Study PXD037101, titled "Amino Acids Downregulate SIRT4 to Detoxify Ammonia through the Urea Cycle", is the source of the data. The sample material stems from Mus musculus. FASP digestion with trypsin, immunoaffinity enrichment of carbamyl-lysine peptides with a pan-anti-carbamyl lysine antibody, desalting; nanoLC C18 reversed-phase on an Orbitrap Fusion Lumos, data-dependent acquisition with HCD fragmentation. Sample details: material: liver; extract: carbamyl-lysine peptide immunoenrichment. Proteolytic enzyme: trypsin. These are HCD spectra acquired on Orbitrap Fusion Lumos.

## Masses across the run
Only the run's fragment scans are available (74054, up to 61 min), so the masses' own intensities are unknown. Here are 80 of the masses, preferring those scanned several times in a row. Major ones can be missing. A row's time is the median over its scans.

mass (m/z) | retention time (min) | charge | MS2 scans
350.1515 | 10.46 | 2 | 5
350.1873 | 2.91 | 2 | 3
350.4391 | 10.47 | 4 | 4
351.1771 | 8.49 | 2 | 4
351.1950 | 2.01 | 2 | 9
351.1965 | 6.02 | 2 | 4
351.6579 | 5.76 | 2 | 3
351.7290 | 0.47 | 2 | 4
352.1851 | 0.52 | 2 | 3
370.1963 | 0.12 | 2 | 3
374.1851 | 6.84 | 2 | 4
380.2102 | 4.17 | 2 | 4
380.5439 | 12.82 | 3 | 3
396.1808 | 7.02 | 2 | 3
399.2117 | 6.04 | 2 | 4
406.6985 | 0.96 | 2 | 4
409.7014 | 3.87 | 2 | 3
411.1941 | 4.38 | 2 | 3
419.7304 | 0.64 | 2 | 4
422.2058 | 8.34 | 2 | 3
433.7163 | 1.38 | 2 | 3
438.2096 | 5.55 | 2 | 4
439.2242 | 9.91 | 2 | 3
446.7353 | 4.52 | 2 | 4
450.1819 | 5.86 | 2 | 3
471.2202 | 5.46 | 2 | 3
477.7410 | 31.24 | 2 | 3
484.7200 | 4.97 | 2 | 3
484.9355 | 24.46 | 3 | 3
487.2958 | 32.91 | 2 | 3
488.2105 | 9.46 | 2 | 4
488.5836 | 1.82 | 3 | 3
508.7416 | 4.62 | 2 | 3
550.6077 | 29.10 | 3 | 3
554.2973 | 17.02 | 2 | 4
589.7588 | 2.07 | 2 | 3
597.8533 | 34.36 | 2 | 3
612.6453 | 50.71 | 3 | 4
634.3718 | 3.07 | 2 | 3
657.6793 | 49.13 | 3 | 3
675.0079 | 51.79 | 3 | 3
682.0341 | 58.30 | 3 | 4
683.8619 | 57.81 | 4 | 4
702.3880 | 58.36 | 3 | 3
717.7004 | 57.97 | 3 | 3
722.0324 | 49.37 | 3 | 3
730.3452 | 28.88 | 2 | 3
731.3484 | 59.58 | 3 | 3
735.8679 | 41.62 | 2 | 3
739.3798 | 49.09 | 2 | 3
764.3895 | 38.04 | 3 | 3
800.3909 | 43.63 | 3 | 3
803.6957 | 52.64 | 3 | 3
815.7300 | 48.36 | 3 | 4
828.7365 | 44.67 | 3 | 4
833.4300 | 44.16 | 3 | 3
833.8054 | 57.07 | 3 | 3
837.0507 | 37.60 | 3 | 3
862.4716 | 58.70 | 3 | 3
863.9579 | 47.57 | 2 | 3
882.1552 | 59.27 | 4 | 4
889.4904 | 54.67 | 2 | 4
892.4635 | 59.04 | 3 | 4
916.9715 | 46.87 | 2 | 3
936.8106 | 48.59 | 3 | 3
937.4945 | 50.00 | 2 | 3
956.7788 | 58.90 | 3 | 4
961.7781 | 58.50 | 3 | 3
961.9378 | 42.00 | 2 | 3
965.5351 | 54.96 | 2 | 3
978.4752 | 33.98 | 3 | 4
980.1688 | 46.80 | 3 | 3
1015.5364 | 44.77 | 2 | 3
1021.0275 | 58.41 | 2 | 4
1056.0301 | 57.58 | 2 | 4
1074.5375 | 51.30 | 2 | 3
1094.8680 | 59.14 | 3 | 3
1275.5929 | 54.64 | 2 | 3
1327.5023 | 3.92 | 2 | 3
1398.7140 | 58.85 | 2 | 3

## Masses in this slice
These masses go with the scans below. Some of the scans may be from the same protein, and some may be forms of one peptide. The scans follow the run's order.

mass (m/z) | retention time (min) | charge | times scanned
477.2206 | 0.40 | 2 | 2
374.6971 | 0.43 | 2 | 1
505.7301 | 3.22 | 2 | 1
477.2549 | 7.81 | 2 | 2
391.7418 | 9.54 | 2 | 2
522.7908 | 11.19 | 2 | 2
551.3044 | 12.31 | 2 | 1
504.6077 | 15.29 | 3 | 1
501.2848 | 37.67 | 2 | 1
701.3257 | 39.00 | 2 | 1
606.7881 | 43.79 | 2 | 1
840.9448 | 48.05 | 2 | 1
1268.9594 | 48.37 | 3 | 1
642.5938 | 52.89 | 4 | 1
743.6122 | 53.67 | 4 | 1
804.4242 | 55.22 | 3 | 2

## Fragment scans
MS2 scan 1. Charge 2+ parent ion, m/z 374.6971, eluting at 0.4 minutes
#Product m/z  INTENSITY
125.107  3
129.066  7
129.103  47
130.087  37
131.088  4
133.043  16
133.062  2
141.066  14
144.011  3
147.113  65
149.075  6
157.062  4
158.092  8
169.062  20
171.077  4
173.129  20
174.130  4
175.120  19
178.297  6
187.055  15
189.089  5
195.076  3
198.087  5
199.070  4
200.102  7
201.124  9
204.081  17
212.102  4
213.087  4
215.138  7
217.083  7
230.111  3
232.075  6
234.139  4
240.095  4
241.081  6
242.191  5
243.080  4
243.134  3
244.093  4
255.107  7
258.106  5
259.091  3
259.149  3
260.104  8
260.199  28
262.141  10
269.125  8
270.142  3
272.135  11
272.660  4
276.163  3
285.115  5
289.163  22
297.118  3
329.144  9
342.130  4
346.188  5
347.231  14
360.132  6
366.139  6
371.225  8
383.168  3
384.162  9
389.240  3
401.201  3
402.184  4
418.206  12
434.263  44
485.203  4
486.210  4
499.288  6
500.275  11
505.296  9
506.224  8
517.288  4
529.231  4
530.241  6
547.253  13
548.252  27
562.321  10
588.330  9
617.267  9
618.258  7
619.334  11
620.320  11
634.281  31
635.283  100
Fragment matches:
147.113	y1
260.199	y2
347.231	y3
434.263	y4
505.296	y5
562.321	y6
619.334	y7
244.093	b3
129.103	y1-H2O
130.087	y1-NH3
272.660	y6-H2O(2+)
169.062	b2-H2O
297.118	b4-H2O
131.088	y1-NH3 isotope
First choice: EGGASSLK (prob. 0.99)
From: Interferon regulatory factor 3 (Irf3, P70671)

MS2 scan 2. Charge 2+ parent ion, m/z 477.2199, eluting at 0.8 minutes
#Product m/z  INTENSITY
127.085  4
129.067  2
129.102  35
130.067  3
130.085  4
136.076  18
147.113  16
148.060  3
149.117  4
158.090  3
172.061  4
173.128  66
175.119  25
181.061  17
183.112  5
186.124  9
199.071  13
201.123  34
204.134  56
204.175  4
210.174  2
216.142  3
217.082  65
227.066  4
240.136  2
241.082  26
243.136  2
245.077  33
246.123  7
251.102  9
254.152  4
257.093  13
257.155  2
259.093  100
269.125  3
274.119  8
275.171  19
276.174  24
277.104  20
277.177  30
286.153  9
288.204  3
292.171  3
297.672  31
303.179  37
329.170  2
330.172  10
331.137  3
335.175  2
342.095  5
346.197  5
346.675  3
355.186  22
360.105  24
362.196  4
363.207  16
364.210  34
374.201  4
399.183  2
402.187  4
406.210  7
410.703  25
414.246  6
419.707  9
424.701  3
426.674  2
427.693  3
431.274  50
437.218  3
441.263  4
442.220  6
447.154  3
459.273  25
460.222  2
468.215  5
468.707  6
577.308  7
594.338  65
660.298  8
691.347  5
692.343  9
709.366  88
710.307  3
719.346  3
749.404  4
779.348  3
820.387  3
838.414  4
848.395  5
Fragment matches:
175.119	y1
303.179	y2
431.274	y3
594.338	y4
297.672	y4(2+)
709.366	y5
355.186	y5(2+)
838.414	y6
419.707	y6(2+)
245.077	b2
360.105	b3
158.090	y1-NH3
286.153	y2-NH3
414.246	y3-NH3
577.308	y4-NH3
691.347	y5-H2O
692.343	y5-NH3
346.675	y5-NH3(2+)
410.703	y6-H2O(2+)
227.066	b2-H2O
342.095	b3-H2O
217.082	a2
468.215	precursor-H2O(2+)
468.707	precursor-NH3(2+)
136.076	Imm-Y
First choice: DEDYKQR (prob. 0.99)
From: Heterogeneous nuclear ribonucleoprotein U (Hnrnpu, Q8VEK3)

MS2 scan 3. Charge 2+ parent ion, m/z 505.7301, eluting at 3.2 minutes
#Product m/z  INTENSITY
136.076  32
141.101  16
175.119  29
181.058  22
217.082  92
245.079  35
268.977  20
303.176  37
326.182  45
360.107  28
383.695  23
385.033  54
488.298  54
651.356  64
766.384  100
Compared with scan 2, the neutral mass is about 57.02 Da heavier. Recurring here: that scan's b2, b3, y1 and y2. Moved by the same mass, divided by the ion's charge: that scan's y3 to 488.298, y4 to 651.356, y4(2+) to 326.182, y5 to 766.384, y5(2+) to 383.695.
Fragment matches:
175.119	y1
303.176	y2
488.298	y3
651.356	y4
326.182	y4(2+)
766.384	y5
383.695	y5(2+)
245.079	b2
360.107	b3
217.082	a2
136.076	Imm-Y
First choice: DEDYK(cam)QR (prob. 0.90)
From: Heterogeneous nuclear ribonucleoprotein U (Hnrnpu, Q8VEK3)

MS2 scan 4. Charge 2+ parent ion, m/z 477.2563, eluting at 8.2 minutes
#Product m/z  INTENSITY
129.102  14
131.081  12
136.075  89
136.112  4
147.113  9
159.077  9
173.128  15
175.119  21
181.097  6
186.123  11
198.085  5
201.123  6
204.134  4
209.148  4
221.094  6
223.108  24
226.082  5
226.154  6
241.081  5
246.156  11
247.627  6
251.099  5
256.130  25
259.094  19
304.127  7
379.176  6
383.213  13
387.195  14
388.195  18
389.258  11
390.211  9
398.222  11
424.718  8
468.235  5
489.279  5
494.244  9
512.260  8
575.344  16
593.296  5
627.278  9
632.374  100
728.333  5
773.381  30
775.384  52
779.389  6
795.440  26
Fragment matches:
147.113	y1
204.134	y2
389.258	y3
575.344	y5
632.374	y6
795.440	y7
398.222	y7(2+)
159.077	b2
129.102	y1-H2O
186.123	y2-H2O
304.127	b3-H2O
131.081	a2
221.094	internal-YG
136.075	Imm-Y
First choice: ASYGVSK(cam)GK (prob. 0.90)
From: Heterogeneous nuclear ribonucleoprotein U (Hnrnpu, Q8VEK3)

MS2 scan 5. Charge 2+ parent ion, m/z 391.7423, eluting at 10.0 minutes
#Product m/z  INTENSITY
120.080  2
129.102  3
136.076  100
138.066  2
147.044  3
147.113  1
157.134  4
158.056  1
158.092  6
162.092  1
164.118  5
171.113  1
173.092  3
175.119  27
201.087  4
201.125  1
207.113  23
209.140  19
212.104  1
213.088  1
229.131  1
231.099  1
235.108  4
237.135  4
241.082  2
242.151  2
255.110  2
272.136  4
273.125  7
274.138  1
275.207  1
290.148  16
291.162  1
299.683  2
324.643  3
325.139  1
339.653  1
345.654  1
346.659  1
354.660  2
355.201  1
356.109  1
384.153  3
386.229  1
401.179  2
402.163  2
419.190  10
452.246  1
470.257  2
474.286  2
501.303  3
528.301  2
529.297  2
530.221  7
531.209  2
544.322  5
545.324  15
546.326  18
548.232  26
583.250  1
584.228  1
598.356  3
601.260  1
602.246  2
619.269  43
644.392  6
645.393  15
Fragment matches:
147.113	y1
275.207	y2
501.303	y4
598.356	y5
299.683	y5(2+)
129.102	y1-H2O
242.151	y4-H2O(2+)
157.134	a2
First choice: ALPPEKK (prob. 0.90)
From: Heterogeneous nuclear ribonucleoprotein U (Hnrnpu, Q8VEK3) (or a close relative)

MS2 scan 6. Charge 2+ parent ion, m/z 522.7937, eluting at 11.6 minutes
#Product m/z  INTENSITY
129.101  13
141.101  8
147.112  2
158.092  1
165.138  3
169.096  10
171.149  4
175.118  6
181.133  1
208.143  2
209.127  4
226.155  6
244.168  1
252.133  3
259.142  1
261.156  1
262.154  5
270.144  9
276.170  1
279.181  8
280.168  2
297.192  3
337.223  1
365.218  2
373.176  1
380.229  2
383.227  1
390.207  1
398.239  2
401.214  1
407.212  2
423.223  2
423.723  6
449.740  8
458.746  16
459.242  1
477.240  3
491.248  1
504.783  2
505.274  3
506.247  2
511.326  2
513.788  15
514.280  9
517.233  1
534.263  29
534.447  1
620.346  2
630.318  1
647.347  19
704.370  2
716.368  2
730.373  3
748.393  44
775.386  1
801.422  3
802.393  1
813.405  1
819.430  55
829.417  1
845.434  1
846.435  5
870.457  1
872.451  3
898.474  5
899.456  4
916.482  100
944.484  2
Fragment matches:
175.118	y1
276.170	y2
390.207	y3
477.240	y4
534.263	y5
647.347	y6
748.393	y7
819.430	y8
916.482	y9
458.746	y9(2+)
226.155	b2
297.192	b3
398.239	b4
511.326	b5
870.457	b9
158.092	y1-NH3
259.142	y2-NH3
373.176	y3-NH3
517.233	y5-NH3
630.318	y6-NH3
730.373	y7-H2O
801.422	y8-H2O
802.393	y8-NH3
401.214	y8-H2O(2+)
898.474	y9-H2O
899.456	y9-NH3
449.740	y9-H2O(2+)
208.143	b2-H2O
209.127	b2-NH3
279.181	b3-H2O
280.168	b3-NH3
380.229	b4-H2O
513.788	precursor-H2O(2+)
514.280	precursor-NH3(2+)
141.101	internal-PA-CO
169.096	internal-PA
252.133	internal-PAT-H2O
270.144	internal-PAT
383.227	internal-PATL
First choice: KPATLGSNTR (prob. 0.99)
From: UDP-glucuronosyltransferase 2A3 (Ugt2a3, Q8BWQ1)

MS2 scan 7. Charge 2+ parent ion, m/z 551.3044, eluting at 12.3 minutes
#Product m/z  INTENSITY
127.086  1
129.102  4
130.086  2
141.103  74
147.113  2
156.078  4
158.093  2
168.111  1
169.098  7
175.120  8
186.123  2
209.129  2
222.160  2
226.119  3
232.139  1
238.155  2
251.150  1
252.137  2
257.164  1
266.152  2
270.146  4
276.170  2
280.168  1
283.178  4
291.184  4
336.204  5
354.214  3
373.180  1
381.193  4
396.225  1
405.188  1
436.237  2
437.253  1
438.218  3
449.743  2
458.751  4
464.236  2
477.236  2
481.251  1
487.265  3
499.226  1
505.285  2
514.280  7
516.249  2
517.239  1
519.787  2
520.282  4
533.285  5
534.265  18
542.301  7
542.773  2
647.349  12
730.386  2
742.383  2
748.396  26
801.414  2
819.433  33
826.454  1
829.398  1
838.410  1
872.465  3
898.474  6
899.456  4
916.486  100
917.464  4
Against scan 6, the neutral mass is about 57.02 Da heavier. Shared peaks include scan 6's y2, y4, y5, y6, y7, y8, y9 and y9(2+). Moved by the same mass: scan 6's b2 to 283.178, b3 to 354.214.
Fragment matches:
175.120	y1
276.170	y2
477.236	y4
534.265	y5
647.349	y6
748.396	y7
819.433	y8
916.486	y9
458.751	y9(2+)
283.178	b2
354.214	b3
826.454	b8
158.093	y1-NH3
373.180	y3-NH3
516.249	y5-H2O
517.239	y5-NH3
730.386	y7-H2O
801.414	y8-H2O
898.474	y9-H2O
899.456	y9-NH3
449.743	y9-H2O(2+)
266.152	b2-NH3
336.204	b3-H2O
437.253	b4-H2O
542.301	precursor-H2O(2+)
141.103	internal-PA-CO
169.098	internal-PA
252.137	internal-PAT-H2O
270.146	internal-PAT
First choice: K(cam)PATLGSNTR (prob. 0.70) or (cam)-KPATLGSNTR (prob. 0.20)
Too few site-determining ions to place the modification firmly.
From: UDP-glucuronosyltransferase 2A3 (Ugt2a3, Q8BWQ1)

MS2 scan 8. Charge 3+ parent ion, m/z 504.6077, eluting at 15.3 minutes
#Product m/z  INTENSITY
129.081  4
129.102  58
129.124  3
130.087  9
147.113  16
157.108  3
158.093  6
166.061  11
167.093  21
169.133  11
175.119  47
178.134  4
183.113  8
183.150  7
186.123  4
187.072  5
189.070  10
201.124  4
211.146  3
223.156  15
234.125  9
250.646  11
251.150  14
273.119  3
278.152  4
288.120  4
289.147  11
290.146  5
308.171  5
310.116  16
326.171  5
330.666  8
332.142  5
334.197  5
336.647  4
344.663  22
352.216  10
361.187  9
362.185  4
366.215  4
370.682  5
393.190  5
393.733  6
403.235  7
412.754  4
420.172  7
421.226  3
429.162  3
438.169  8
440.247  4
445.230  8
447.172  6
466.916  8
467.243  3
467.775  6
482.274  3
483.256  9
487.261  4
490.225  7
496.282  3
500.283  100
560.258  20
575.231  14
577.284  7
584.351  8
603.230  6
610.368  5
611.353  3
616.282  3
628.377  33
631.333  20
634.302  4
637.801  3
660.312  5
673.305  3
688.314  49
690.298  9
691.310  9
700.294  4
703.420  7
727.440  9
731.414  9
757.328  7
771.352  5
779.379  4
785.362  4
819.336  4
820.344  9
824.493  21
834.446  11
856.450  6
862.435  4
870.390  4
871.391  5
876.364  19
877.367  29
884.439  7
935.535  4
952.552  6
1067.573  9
Fragment matches:
175.119	y1
290.146	y2
403.235	y3
500.283	y4
250.646	y4(2+)
628.377	y5
727.440	y6
824.493	y7
412.754	y7(2+)
952.552	y8
1067.573	y9
631.333	y10(2+)
421.226	y10(3+)
466.916	y11(3+)
251.150	b2
445.230	b3
560.258	b4
688.314	b5
344.663	b5(2+)
785.362	b6
393.190	b6(2+)
884.439	b7
157.108	y1-H2O
158.093	y1-NH3
273.119	y2-NH3
482.274	y4-H2O
483.256	y4-NH3
610.368	y5-H2O
611.353	y5-NH3
935.535	y8-NH3
467.775	y8-H2O(2+)
223.156	a2
310.116	internal-H(cam)D
326.171	internal-PLD
447.172	internal-HH(cam)D
575.231	internal-HH(cam)DQ
First choice: IHH(cam)DQPVKPLDR (prob. 0.85)
From: UDP-glucuronosyltransferase 2A3 (Ugt2a3, Q8BWQ1) (or a close relative)

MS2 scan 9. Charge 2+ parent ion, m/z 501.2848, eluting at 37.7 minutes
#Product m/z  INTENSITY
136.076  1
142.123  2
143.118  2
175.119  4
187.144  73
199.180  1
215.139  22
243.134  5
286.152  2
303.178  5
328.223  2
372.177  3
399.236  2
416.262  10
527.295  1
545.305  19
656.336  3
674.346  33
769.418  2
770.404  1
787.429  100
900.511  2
Fragment matches:
175.119	y1
303.178	y3
416.262	y4
545.305	y5
674.346	y6
787.429	y7
900.511	y8
215.139	b2
328.223	b3
286.152	y3-NH3
399.236	y4-NH3
527.295	y5-H2O
656.336	y6-H2O
769.418	y7-H2O
770.404	y7-NH3
187.144	a2
243.134	internal-LE
372.177	internal-LEE
First choice: TILEELGAR (prob. 0.99)
From: UDP-glucuronosyltransferase 2A3 (Ugt2a3, Q8BWQ1)

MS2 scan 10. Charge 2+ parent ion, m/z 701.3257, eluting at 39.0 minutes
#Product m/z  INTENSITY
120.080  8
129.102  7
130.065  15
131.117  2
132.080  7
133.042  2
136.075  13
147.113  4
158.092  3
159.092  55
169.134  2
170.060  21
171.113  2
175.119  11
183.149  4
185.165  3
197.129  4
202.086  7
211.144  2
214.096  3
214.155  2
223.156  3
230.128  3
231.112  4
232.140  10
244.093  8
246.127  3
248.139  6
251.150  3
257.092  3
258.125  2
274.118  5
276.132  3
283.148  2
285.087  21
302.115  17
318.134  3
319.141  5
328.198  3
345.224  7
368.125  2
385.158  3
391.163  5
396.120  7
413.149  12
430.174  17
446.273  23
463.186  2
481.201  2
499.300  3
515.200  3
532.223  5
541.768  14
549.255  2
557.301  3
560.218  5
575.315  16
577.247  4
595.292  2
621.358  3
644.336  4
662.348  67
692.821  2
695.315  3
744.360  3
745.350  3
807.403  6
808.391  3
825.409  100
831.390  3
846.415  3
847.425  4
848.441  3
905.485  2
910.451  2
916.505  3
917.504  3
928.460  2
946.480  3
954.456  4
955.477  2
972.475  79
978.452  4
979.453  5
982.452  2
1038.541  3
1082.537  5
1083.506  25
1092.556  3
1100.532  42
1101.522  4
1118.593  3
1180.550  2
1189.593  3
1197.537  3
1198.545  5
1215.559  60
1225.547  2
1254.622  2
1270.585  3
Fragment matches:
175.119	y1
232.140	y2
345.224	y3
446.273	y4
575.315	y5
662.348	y6
825.409	y7
972.475	y8
1100.532	y9
1215.559	y10
302.115	b2
430.174	b3
577.247	b4
158.092	y1-NH3
328.198	y3-NH3
557.301	y5-H2O
644.336	y6-H2O
807.403	y7-H2O
808.391	y7-NH3
1082.537	y9-H2O
1083.506	y9-NH3
541.768	y9-H2O(2+)
1198.545	y10-NH3
413.149	b3-NH3
560.218	b4-NH3
274.118	a2
171.113	internal-LG
244.093	internal-DQ
248.139	internal-QF-CO
276.132	internal-QF
391.163	internal-DQF
120.080	Imm-F
136.075	Imm-Y
159.092	Imm-W
First choice: WDQFYSETLGR (prob. 0.99)
From: UDP-glucuronosyltransferase 2A3 (Ugt2a3, Q8BWQ1)

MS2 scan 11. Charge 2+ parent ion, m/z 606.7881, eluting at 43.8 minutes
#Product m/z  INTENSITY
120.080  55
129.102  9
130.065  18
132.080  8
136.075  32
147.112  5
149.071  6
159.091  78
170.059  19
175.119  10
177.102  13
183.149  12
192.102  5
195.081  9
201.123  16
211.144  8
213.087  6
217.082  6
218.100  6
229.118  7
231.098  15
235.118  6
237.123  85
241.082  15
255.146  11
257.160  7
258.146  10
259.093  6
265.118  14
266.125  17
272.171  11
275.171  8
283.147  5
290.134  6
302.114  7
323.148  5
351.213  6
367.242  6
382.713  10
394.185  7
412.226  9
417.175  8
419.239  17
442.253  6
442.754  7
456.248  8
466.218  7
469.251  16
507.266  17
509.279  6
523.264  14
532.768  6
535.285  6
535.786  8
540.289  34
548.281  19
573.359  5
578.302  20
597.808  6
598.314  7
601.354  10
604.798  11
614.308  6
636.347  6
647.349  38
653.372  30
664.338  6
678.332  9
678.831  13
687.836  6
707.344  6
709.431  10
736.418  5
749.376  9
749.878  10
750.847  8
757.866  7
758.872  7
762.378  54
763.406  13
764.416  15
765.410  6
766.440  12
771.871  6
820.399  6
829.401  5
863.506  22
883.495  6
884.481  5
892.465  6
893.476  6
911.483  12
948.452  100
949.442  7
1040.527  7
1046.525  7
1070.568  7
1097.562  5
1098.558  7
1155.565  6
Fragment matches:
175.119	y1
272.171	y2
419.239	y3
548.281	y4
647.349	y5
762.378	y6
948.452	y7
265.118	b2
255.146	y2-NH3
466.218	y7-NH3(2+)
237.123	a2
120.080	Imm-F
136.075	Imm-Y
159.091	Imm-W
First choice: TYWDVEFPR (prob. 0.99)
From: UDP-glucuronosyltransferase 2A3 (Ugt2a3, Q8BWQ1)

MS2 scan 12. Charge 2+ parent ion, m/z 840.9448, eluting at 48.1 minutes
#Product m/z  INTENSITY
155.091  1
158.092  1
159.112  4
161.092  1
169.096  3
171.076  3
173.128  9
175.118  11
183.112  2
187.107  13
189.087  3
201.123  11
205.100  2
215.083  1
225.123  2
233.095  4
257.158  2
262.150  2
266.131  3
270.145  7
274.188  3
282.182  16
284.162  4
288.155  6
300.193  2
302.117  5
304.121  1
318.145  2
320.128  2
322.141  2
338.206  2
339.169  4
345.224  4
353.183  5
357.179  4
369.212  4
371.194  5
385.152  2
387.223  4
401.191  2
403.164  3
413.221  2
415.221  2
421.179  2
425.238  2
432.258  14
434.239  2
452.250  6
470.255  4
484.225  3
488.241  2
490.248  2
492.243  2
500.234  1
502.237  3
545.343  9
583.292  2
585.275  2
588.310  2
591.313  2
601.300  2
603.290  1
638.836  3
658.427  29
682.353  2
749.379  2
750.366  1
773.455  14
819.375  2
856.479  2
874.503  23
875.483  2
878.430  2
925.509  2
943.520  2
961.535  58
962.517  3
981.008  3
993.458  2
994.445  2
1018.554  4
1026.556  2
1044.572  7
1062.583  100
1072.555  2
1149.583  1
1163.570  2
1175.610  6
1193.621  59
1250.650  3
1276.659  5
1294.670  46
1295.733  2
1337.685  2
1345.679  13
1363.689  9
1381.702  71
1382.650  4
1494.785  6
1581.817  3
Fragment matches:
175.118	y1
274.188	y2
345.224	y3
432.258	y4
545.343	y5
658.427	y6
773.455	y7
874.503	y8
961.535	y9
1062.583	y10
1193.621	y11
1294.670	y12
1381.702	y13
1494.785	y14
1581.817	y15
187.107	b2
300.193	b3
387.223	b4
158.092	y1-NH3
257.158	y2-NH3
943.520	y9-H2O
1044.572	y10-H2O
1175.610	y11-H2O
588.310	y11-H2O(2+)
1276.659	y12-H2O
638.836	y12-H2O(2+)
1363.689	y13-H2O
682.353	y13-H2O(2+)
169.096	b2-H2O
282.182	b3-H2O
369.212	b4-H2O
601.300	b6-H2O
159.112	a2
161.092	internal-ST-CO
171.076	internal-ST-H2O
173.128	internal-SI-CO
183.112	internal-SI-H2O
189.087	internal-ST
201.123	internal-SI
205.100	internal-TM-CO
215.083	internal-TM-H2O
233.095	internal-TM
270.145	internal-SIS-H2O
288.155	internal-SIS
302.117	internal-STM-H2O
320.128	internal-STM
421.179	internal-STMT
First choice: VSISTMTSTDLLSAVR (prob. 0.99)
From: UDP-glucuronosyltransferase 2A3 (Ugt2a3, Q8BWQ1)

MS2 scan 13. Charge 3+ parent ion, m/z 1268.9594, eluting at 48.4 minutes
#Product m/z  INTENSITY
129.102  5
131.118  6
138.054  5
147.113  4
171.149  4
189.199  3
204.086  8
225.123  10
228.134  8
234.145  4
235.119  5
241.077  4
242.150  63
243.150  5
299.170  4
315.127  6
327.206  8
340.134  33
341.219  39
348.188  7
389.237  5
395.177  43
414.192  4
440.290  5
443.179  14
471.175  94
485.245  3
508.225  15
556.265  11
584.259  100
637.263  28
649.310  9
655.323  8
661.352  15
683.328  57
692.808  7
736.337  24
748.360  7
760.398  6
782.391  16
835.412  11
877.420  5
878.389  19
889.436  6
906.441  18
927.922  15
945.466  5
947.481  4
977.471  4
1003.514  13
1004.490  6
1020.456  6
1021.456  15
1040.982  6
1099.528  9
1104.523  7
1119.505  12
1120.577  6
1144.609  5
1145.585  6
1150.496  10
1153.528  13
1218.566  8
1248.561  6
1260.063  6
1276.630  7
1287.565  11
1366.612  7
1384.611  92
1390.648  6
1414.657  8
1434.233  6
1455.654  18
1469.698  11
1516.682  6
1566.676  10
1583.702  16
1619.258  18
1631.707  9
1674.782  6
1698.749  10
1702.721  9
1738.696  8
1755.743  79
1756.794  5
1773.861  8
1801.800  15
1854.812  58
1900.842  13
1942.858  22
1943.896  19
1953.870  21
Fragment matches:
147.113	y1
389.237	y3
661.352	y6
1003.514	y10
1943.896	y18
1040.982	y19(2+)
1390.648	y26(2+)
1469.698	y28(2+)
1619.258	y31(2+)
242.150	b2
341.219	b3
440.290	b4
129.102	y1-H2O
1674.782	y32-NH3(2+)
1773.861	y34-NH3(2+)
225.123	b2-NH3
First choice: LQVVQADIASIDSDAVVHPTN(deam)TDFYTGGEVGNTLEK (prob. 0.65)
From: Core histone macro-H2A.1 (Macroh2a1, Q9QZQ8), if the peptide is right

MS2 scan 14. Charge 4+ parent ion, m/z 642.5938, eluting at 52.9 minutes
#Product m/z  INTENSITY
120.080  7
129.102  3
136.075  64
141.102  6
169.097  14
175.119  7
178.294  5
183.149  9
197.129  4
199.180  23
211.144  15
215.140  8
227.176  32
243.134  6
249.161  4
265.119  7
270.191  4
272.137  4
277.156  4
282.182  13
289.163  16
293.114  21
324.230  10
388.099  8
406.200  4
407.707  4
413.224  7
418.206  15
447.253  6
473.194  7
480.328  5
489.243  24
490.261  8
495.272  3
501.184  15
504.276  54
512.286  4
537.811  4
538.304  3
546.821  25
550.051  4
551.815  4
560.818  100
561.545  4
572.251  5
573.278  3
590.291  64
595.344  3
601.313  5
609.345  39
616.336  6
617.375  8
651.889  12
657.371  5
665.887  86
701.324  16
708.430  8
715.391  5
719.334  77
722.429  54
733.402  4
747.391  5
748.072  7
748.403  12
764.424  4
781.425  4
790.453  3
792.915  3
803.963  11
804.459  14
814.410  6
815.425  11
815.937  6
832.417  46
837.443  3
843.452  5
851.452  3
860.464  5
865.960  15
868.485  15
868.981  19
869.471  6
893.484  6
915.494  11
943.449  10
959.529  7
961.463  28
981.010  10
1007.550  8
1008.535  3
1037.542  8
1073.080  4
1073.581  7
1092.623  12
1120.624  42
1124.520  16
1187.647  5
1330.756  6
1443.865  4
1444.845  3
Fragment matches:
175.119	y1
289.163	y2
418.206	y3
489.243	y4
590.291	y5
719.334	y6
832.417	y7
961.463	y8
1124.520	y9
270.191	b2
480.328	b4
447.253	b7(2+)
1007.550	b8
504.276	b8(2+)
1120.624	b9
560.818	b9(2+)
609.345	b10(2+)
1330.756	b11
665.887	b11(2+)
1443.865	b12
722.429	b12(2+)
803.963	b13(2+)
868.485	b14(2+)
272.137	y2-NH3
701.324	y6-H2O
814.410	y7-H2O
407.707	y7-H2O(2+)
943.449	y8-H2O
495.272	b8-H2O(2+)
551.815	b9-H2O(2+)
657.371	b11-NH3(2+)
183.149	internal-IP-CO
199.180	internal-LL-CO
211.144	internal-IP
215.140	internal-EI-CO
227.176	internal-LL
243.134	internal-EI
249.161	internal-LY-CO
265.119	internal-YE-CO
277.156	internal-LY
293.114	internal-YE
324.230	internal-IPL
406.200	internal-LYE
616.336	internal-PLLYE
120.080	Imm-F
136.075	Imm-Y
804.459	b13(2+) isotope
868.981	b14(2+) isotope
First choice: RIPLHFENIPLLYEIETAENR (prob. 0.99)
From: UDP-glucuronosyltransferase 2A3 (Ugt2a3, Q8BWQ1)

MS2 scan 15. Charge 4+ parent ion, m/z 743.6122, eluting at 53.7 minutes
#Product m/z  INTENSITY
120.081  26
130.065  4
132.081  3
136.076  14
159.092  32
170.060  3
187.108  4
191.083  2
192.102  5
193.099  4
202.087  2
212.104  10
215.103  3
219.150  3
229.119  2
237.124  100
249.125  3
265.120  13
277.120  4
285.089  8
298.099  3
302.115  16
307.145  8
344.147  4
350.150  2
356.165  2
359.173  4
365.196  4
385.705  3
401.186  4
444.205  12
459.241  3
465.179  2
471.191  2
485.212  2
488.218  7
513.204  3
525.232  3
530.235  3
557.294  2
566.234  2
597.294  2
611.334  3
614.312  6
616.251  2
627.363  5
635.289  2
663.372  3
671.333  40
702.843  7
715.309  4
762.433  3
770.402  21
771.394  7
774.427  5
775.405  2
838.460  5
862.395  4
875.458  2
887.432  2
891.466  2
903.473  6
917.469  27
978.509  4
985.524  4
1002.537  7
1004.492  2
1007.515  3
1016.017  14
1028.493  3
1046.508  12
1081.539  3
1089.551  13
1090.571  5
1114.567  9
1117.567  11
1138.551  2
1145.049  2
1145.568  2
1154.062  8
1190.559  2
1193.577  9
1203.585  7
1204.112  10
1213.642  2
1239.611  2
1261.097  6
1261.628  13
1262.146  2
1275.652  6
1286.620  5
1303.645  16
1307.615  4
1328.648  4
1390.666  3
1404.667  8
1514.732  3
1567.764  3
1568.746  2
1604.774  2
Fragment matches:
307.145	y2
444.205	y3
557.294	y4
614.312	y5
671.333	y6
770.402	y7
385.705	y7(2+)
917.469	y8
459.241	y8(2+)
1046.508	y9
1193.577	y10
597.294	y10(2+)
1307.615	y11
1404.667	y12
702.843	y12(2+)
1016.017	y17(2+)
1089.551	y18(2+)
1154.062	y19(2+)
1203.585	y20(2+)
1261.097	y21(2+)
265.120	b2
566.234	b4
1567.764	b12
1028.493	y9-H2O
1007.515	y17-NH3(2+)
1145.049	y19-H2O(2+)
1145.568	y19-NH3(2+)
237.124	a2
187.108	internal-DV-CO
212.104	internal-PN
215.103	internal-DV
229.119	internal-VE
249.125	internal-EF-CO
277.120	internal-EF
298.099	internal-HC(cam)
302.115	internal-WD
344.147	internal-DVE
350.150	internal-YW
359.173	internal-PNF
365.196	internal-GGLH
401.186	internal-WDV
465.179	internal-YWD
488.218	internal-PNFE
627.363	internal-PRPYL
635.289	internal-PNFEF
120.081	Imm-F
136.076	Imm-Y
159.092	Imm-W
First choice: TYWDVEFPRPYLPNFEFVGGLHC(cam)K (prob. 0.99)
From: UDP-glucuronosyltransferase 2A3 (Ugt2a3, Q8BWQ1)

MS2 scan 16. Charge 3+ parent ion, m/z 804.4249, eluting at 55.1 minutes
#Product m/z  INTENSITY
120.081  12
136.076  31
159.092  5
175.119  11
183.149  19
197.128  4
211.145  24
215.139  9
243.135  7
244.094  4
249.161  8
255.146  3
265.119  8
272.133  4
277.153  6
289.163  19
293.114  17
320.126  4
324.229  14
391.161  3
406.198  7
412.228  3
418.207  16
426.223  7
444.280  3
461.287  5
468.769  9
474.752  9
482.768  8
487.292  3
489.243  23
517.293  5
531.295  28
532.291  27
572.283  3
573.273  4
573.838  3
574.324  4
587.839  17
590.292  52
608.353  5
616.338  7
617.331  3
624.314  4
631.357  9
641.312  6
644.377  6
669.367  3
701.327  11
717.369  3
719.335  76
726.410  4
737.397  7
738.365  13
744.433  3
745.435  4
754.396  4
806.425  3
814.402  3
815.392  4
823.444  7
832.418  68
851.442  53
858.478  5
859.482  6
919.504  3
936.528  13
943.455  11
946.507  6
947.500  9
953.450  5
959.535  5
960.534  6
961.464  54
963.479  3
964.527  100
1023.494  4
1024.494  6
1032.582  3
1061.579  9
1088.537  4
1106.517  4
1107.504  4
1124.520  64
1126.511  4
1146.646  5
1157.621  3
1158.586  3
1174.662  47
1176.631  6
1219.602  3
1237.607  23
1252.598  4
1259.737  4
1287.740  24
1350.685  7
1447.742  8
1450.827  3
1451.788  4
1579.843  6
Relative to scan 14, the neutral mass is about 156.09 Da lighter. Recurring here: scan 14's y2, y3, y4, y5, y6, y7, y8 and y9. Shifted by that mass, divided by the ion's charge: that scan's b4 to 324.229 (b3 here), b8 to 851.442 (b7 here), b8(2+) to 426.223 (b7(2+) here), b9 to 964.527 (b8 here), b9(2+) to 482.768 (b8(2+) here).
Fragment matches:
175.119	y1
289.163	y2
418.207	y3
489.243	y4
590.292	y5
719.335	y6
832.418	y7
961.464	y8
1124.520	y9
1237.607	y10
1350.685	y11
1447.742	y12
211.145	b2
324.229	b3
461.287	b4
608.353	b5
737.397	b6
851.442	b7
426.223	b7(2+)
964.527	b8
482.768	b8(2+)
1061.579	b9
531.295	b9(2+)
1174.662	b10
587.839	b10(2+)
1287.740	b11
644.377	b11(2+)
1450.827	b12
1579.843	b13
272.133	y2-NH3
572.283	y5-H2O
573.273	y5-NH3
701.327	y6-H2O
814.402	y7-H2O
815.392	y7-NH3
943.455	y8-H2O
1106.517	y9-H2O
1107.504	y9-NH3
1219.602	y10-H2O
946.507	b8-H2O
947.500	b8-NH3
1157.621	b10-NH3
183.149	a2
823.444	a7
936.528	a8
215.139	internal-EI-CO
243.135	internal-EI
244.094	internal-EN
249.161	internal-LY-CO
265.119	internal-YE-CO
277.153	internal-LY
293.114	internal-YE
391.161	internal-FEN
406.198	internal-LYE
487.292	internal-PLLY
616.338	internal-PLLYE
624.314	internal-PLHFE
120.081	Imm-F
136.076	Imm-Y
First choice: IPLHFENIPLLYEIETAENR (prob. 0.99)
From: UDP-glucuronosyltransferase 2A3 (Ugt2a3, Q8BWQ1)

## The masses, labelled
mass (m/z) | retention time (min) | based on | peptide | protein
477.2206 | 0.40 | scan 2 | DEDYKQR | Hnrnpu
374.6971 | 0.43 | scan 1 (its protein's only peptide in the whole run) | EGGASSLK | Irf3 (rests on one peptide)
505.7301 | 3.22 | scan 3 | DEDYK(cam)QR | Hnrnpu
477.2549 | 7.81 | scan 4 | ASYGVSK(cam)GK | Hnrnpu
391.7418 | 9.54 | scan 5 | ALPPEKK | Hnrnpu (or a close relative)
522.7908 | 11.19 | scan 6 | KPATLGSNTR | Ugt2a3
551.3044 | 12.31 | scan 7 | K(cam)PATLGSNTR (site uncertain) | Ugt2a3
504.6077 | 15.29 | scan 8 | IHH(cam)DQPVKPLDR | Ugt2a3 (or a close relative)
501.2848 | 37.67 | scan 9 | TILEELGAR | Ugt2a3
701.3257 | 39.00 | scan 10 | WDQFYSETLGR | Ugt2a3
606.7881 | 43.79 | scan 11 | TYWDVEFPR | Ugt2a3
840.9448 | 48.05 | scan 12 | VSISTMTSTDLLSAVR | Ugt2a3
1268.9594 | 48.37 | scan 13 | LQVVQADIASIDSDAVVHPTN(deam)TDFYTGGEVGNTLEK (uncertain) | Macroh2a1, if the peptide is right
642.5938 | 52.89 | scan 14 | RIPLHFENIPLLYEIETAENR | Ugt2a3
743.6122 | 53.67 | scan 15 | TYWDVEFPRPYLPNFEFVGGLHC(cam)K | Ugt2a3
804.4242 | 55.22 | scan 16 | IPLHFENIPLLYEIETAENR | Ugt2a3

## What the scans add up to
- Scans 2, 3, 4 and 5: 3 peptides of Heterogeneous nuclear ribonucleoprotein U (Hnrnpu, Q8VEK3). These scans cover residues 301-309, 586-592 and 652-658 of its 800 residues. 1 of the peptides could also come from a close relative.
- Scans 6, 7, 8, 9, 10, 11, 12, 14, 15 and 16: 9 peptides of UDP-glucuronosyltransferase 2A3 (Ugt2a3, Q8BWQ1). These scans cover residues 41-49, 68-88, 232-242, 260-283, 343-352, 415-430 and 448-459 of its 534 residues. 1 of the peptides could also come from a close relative.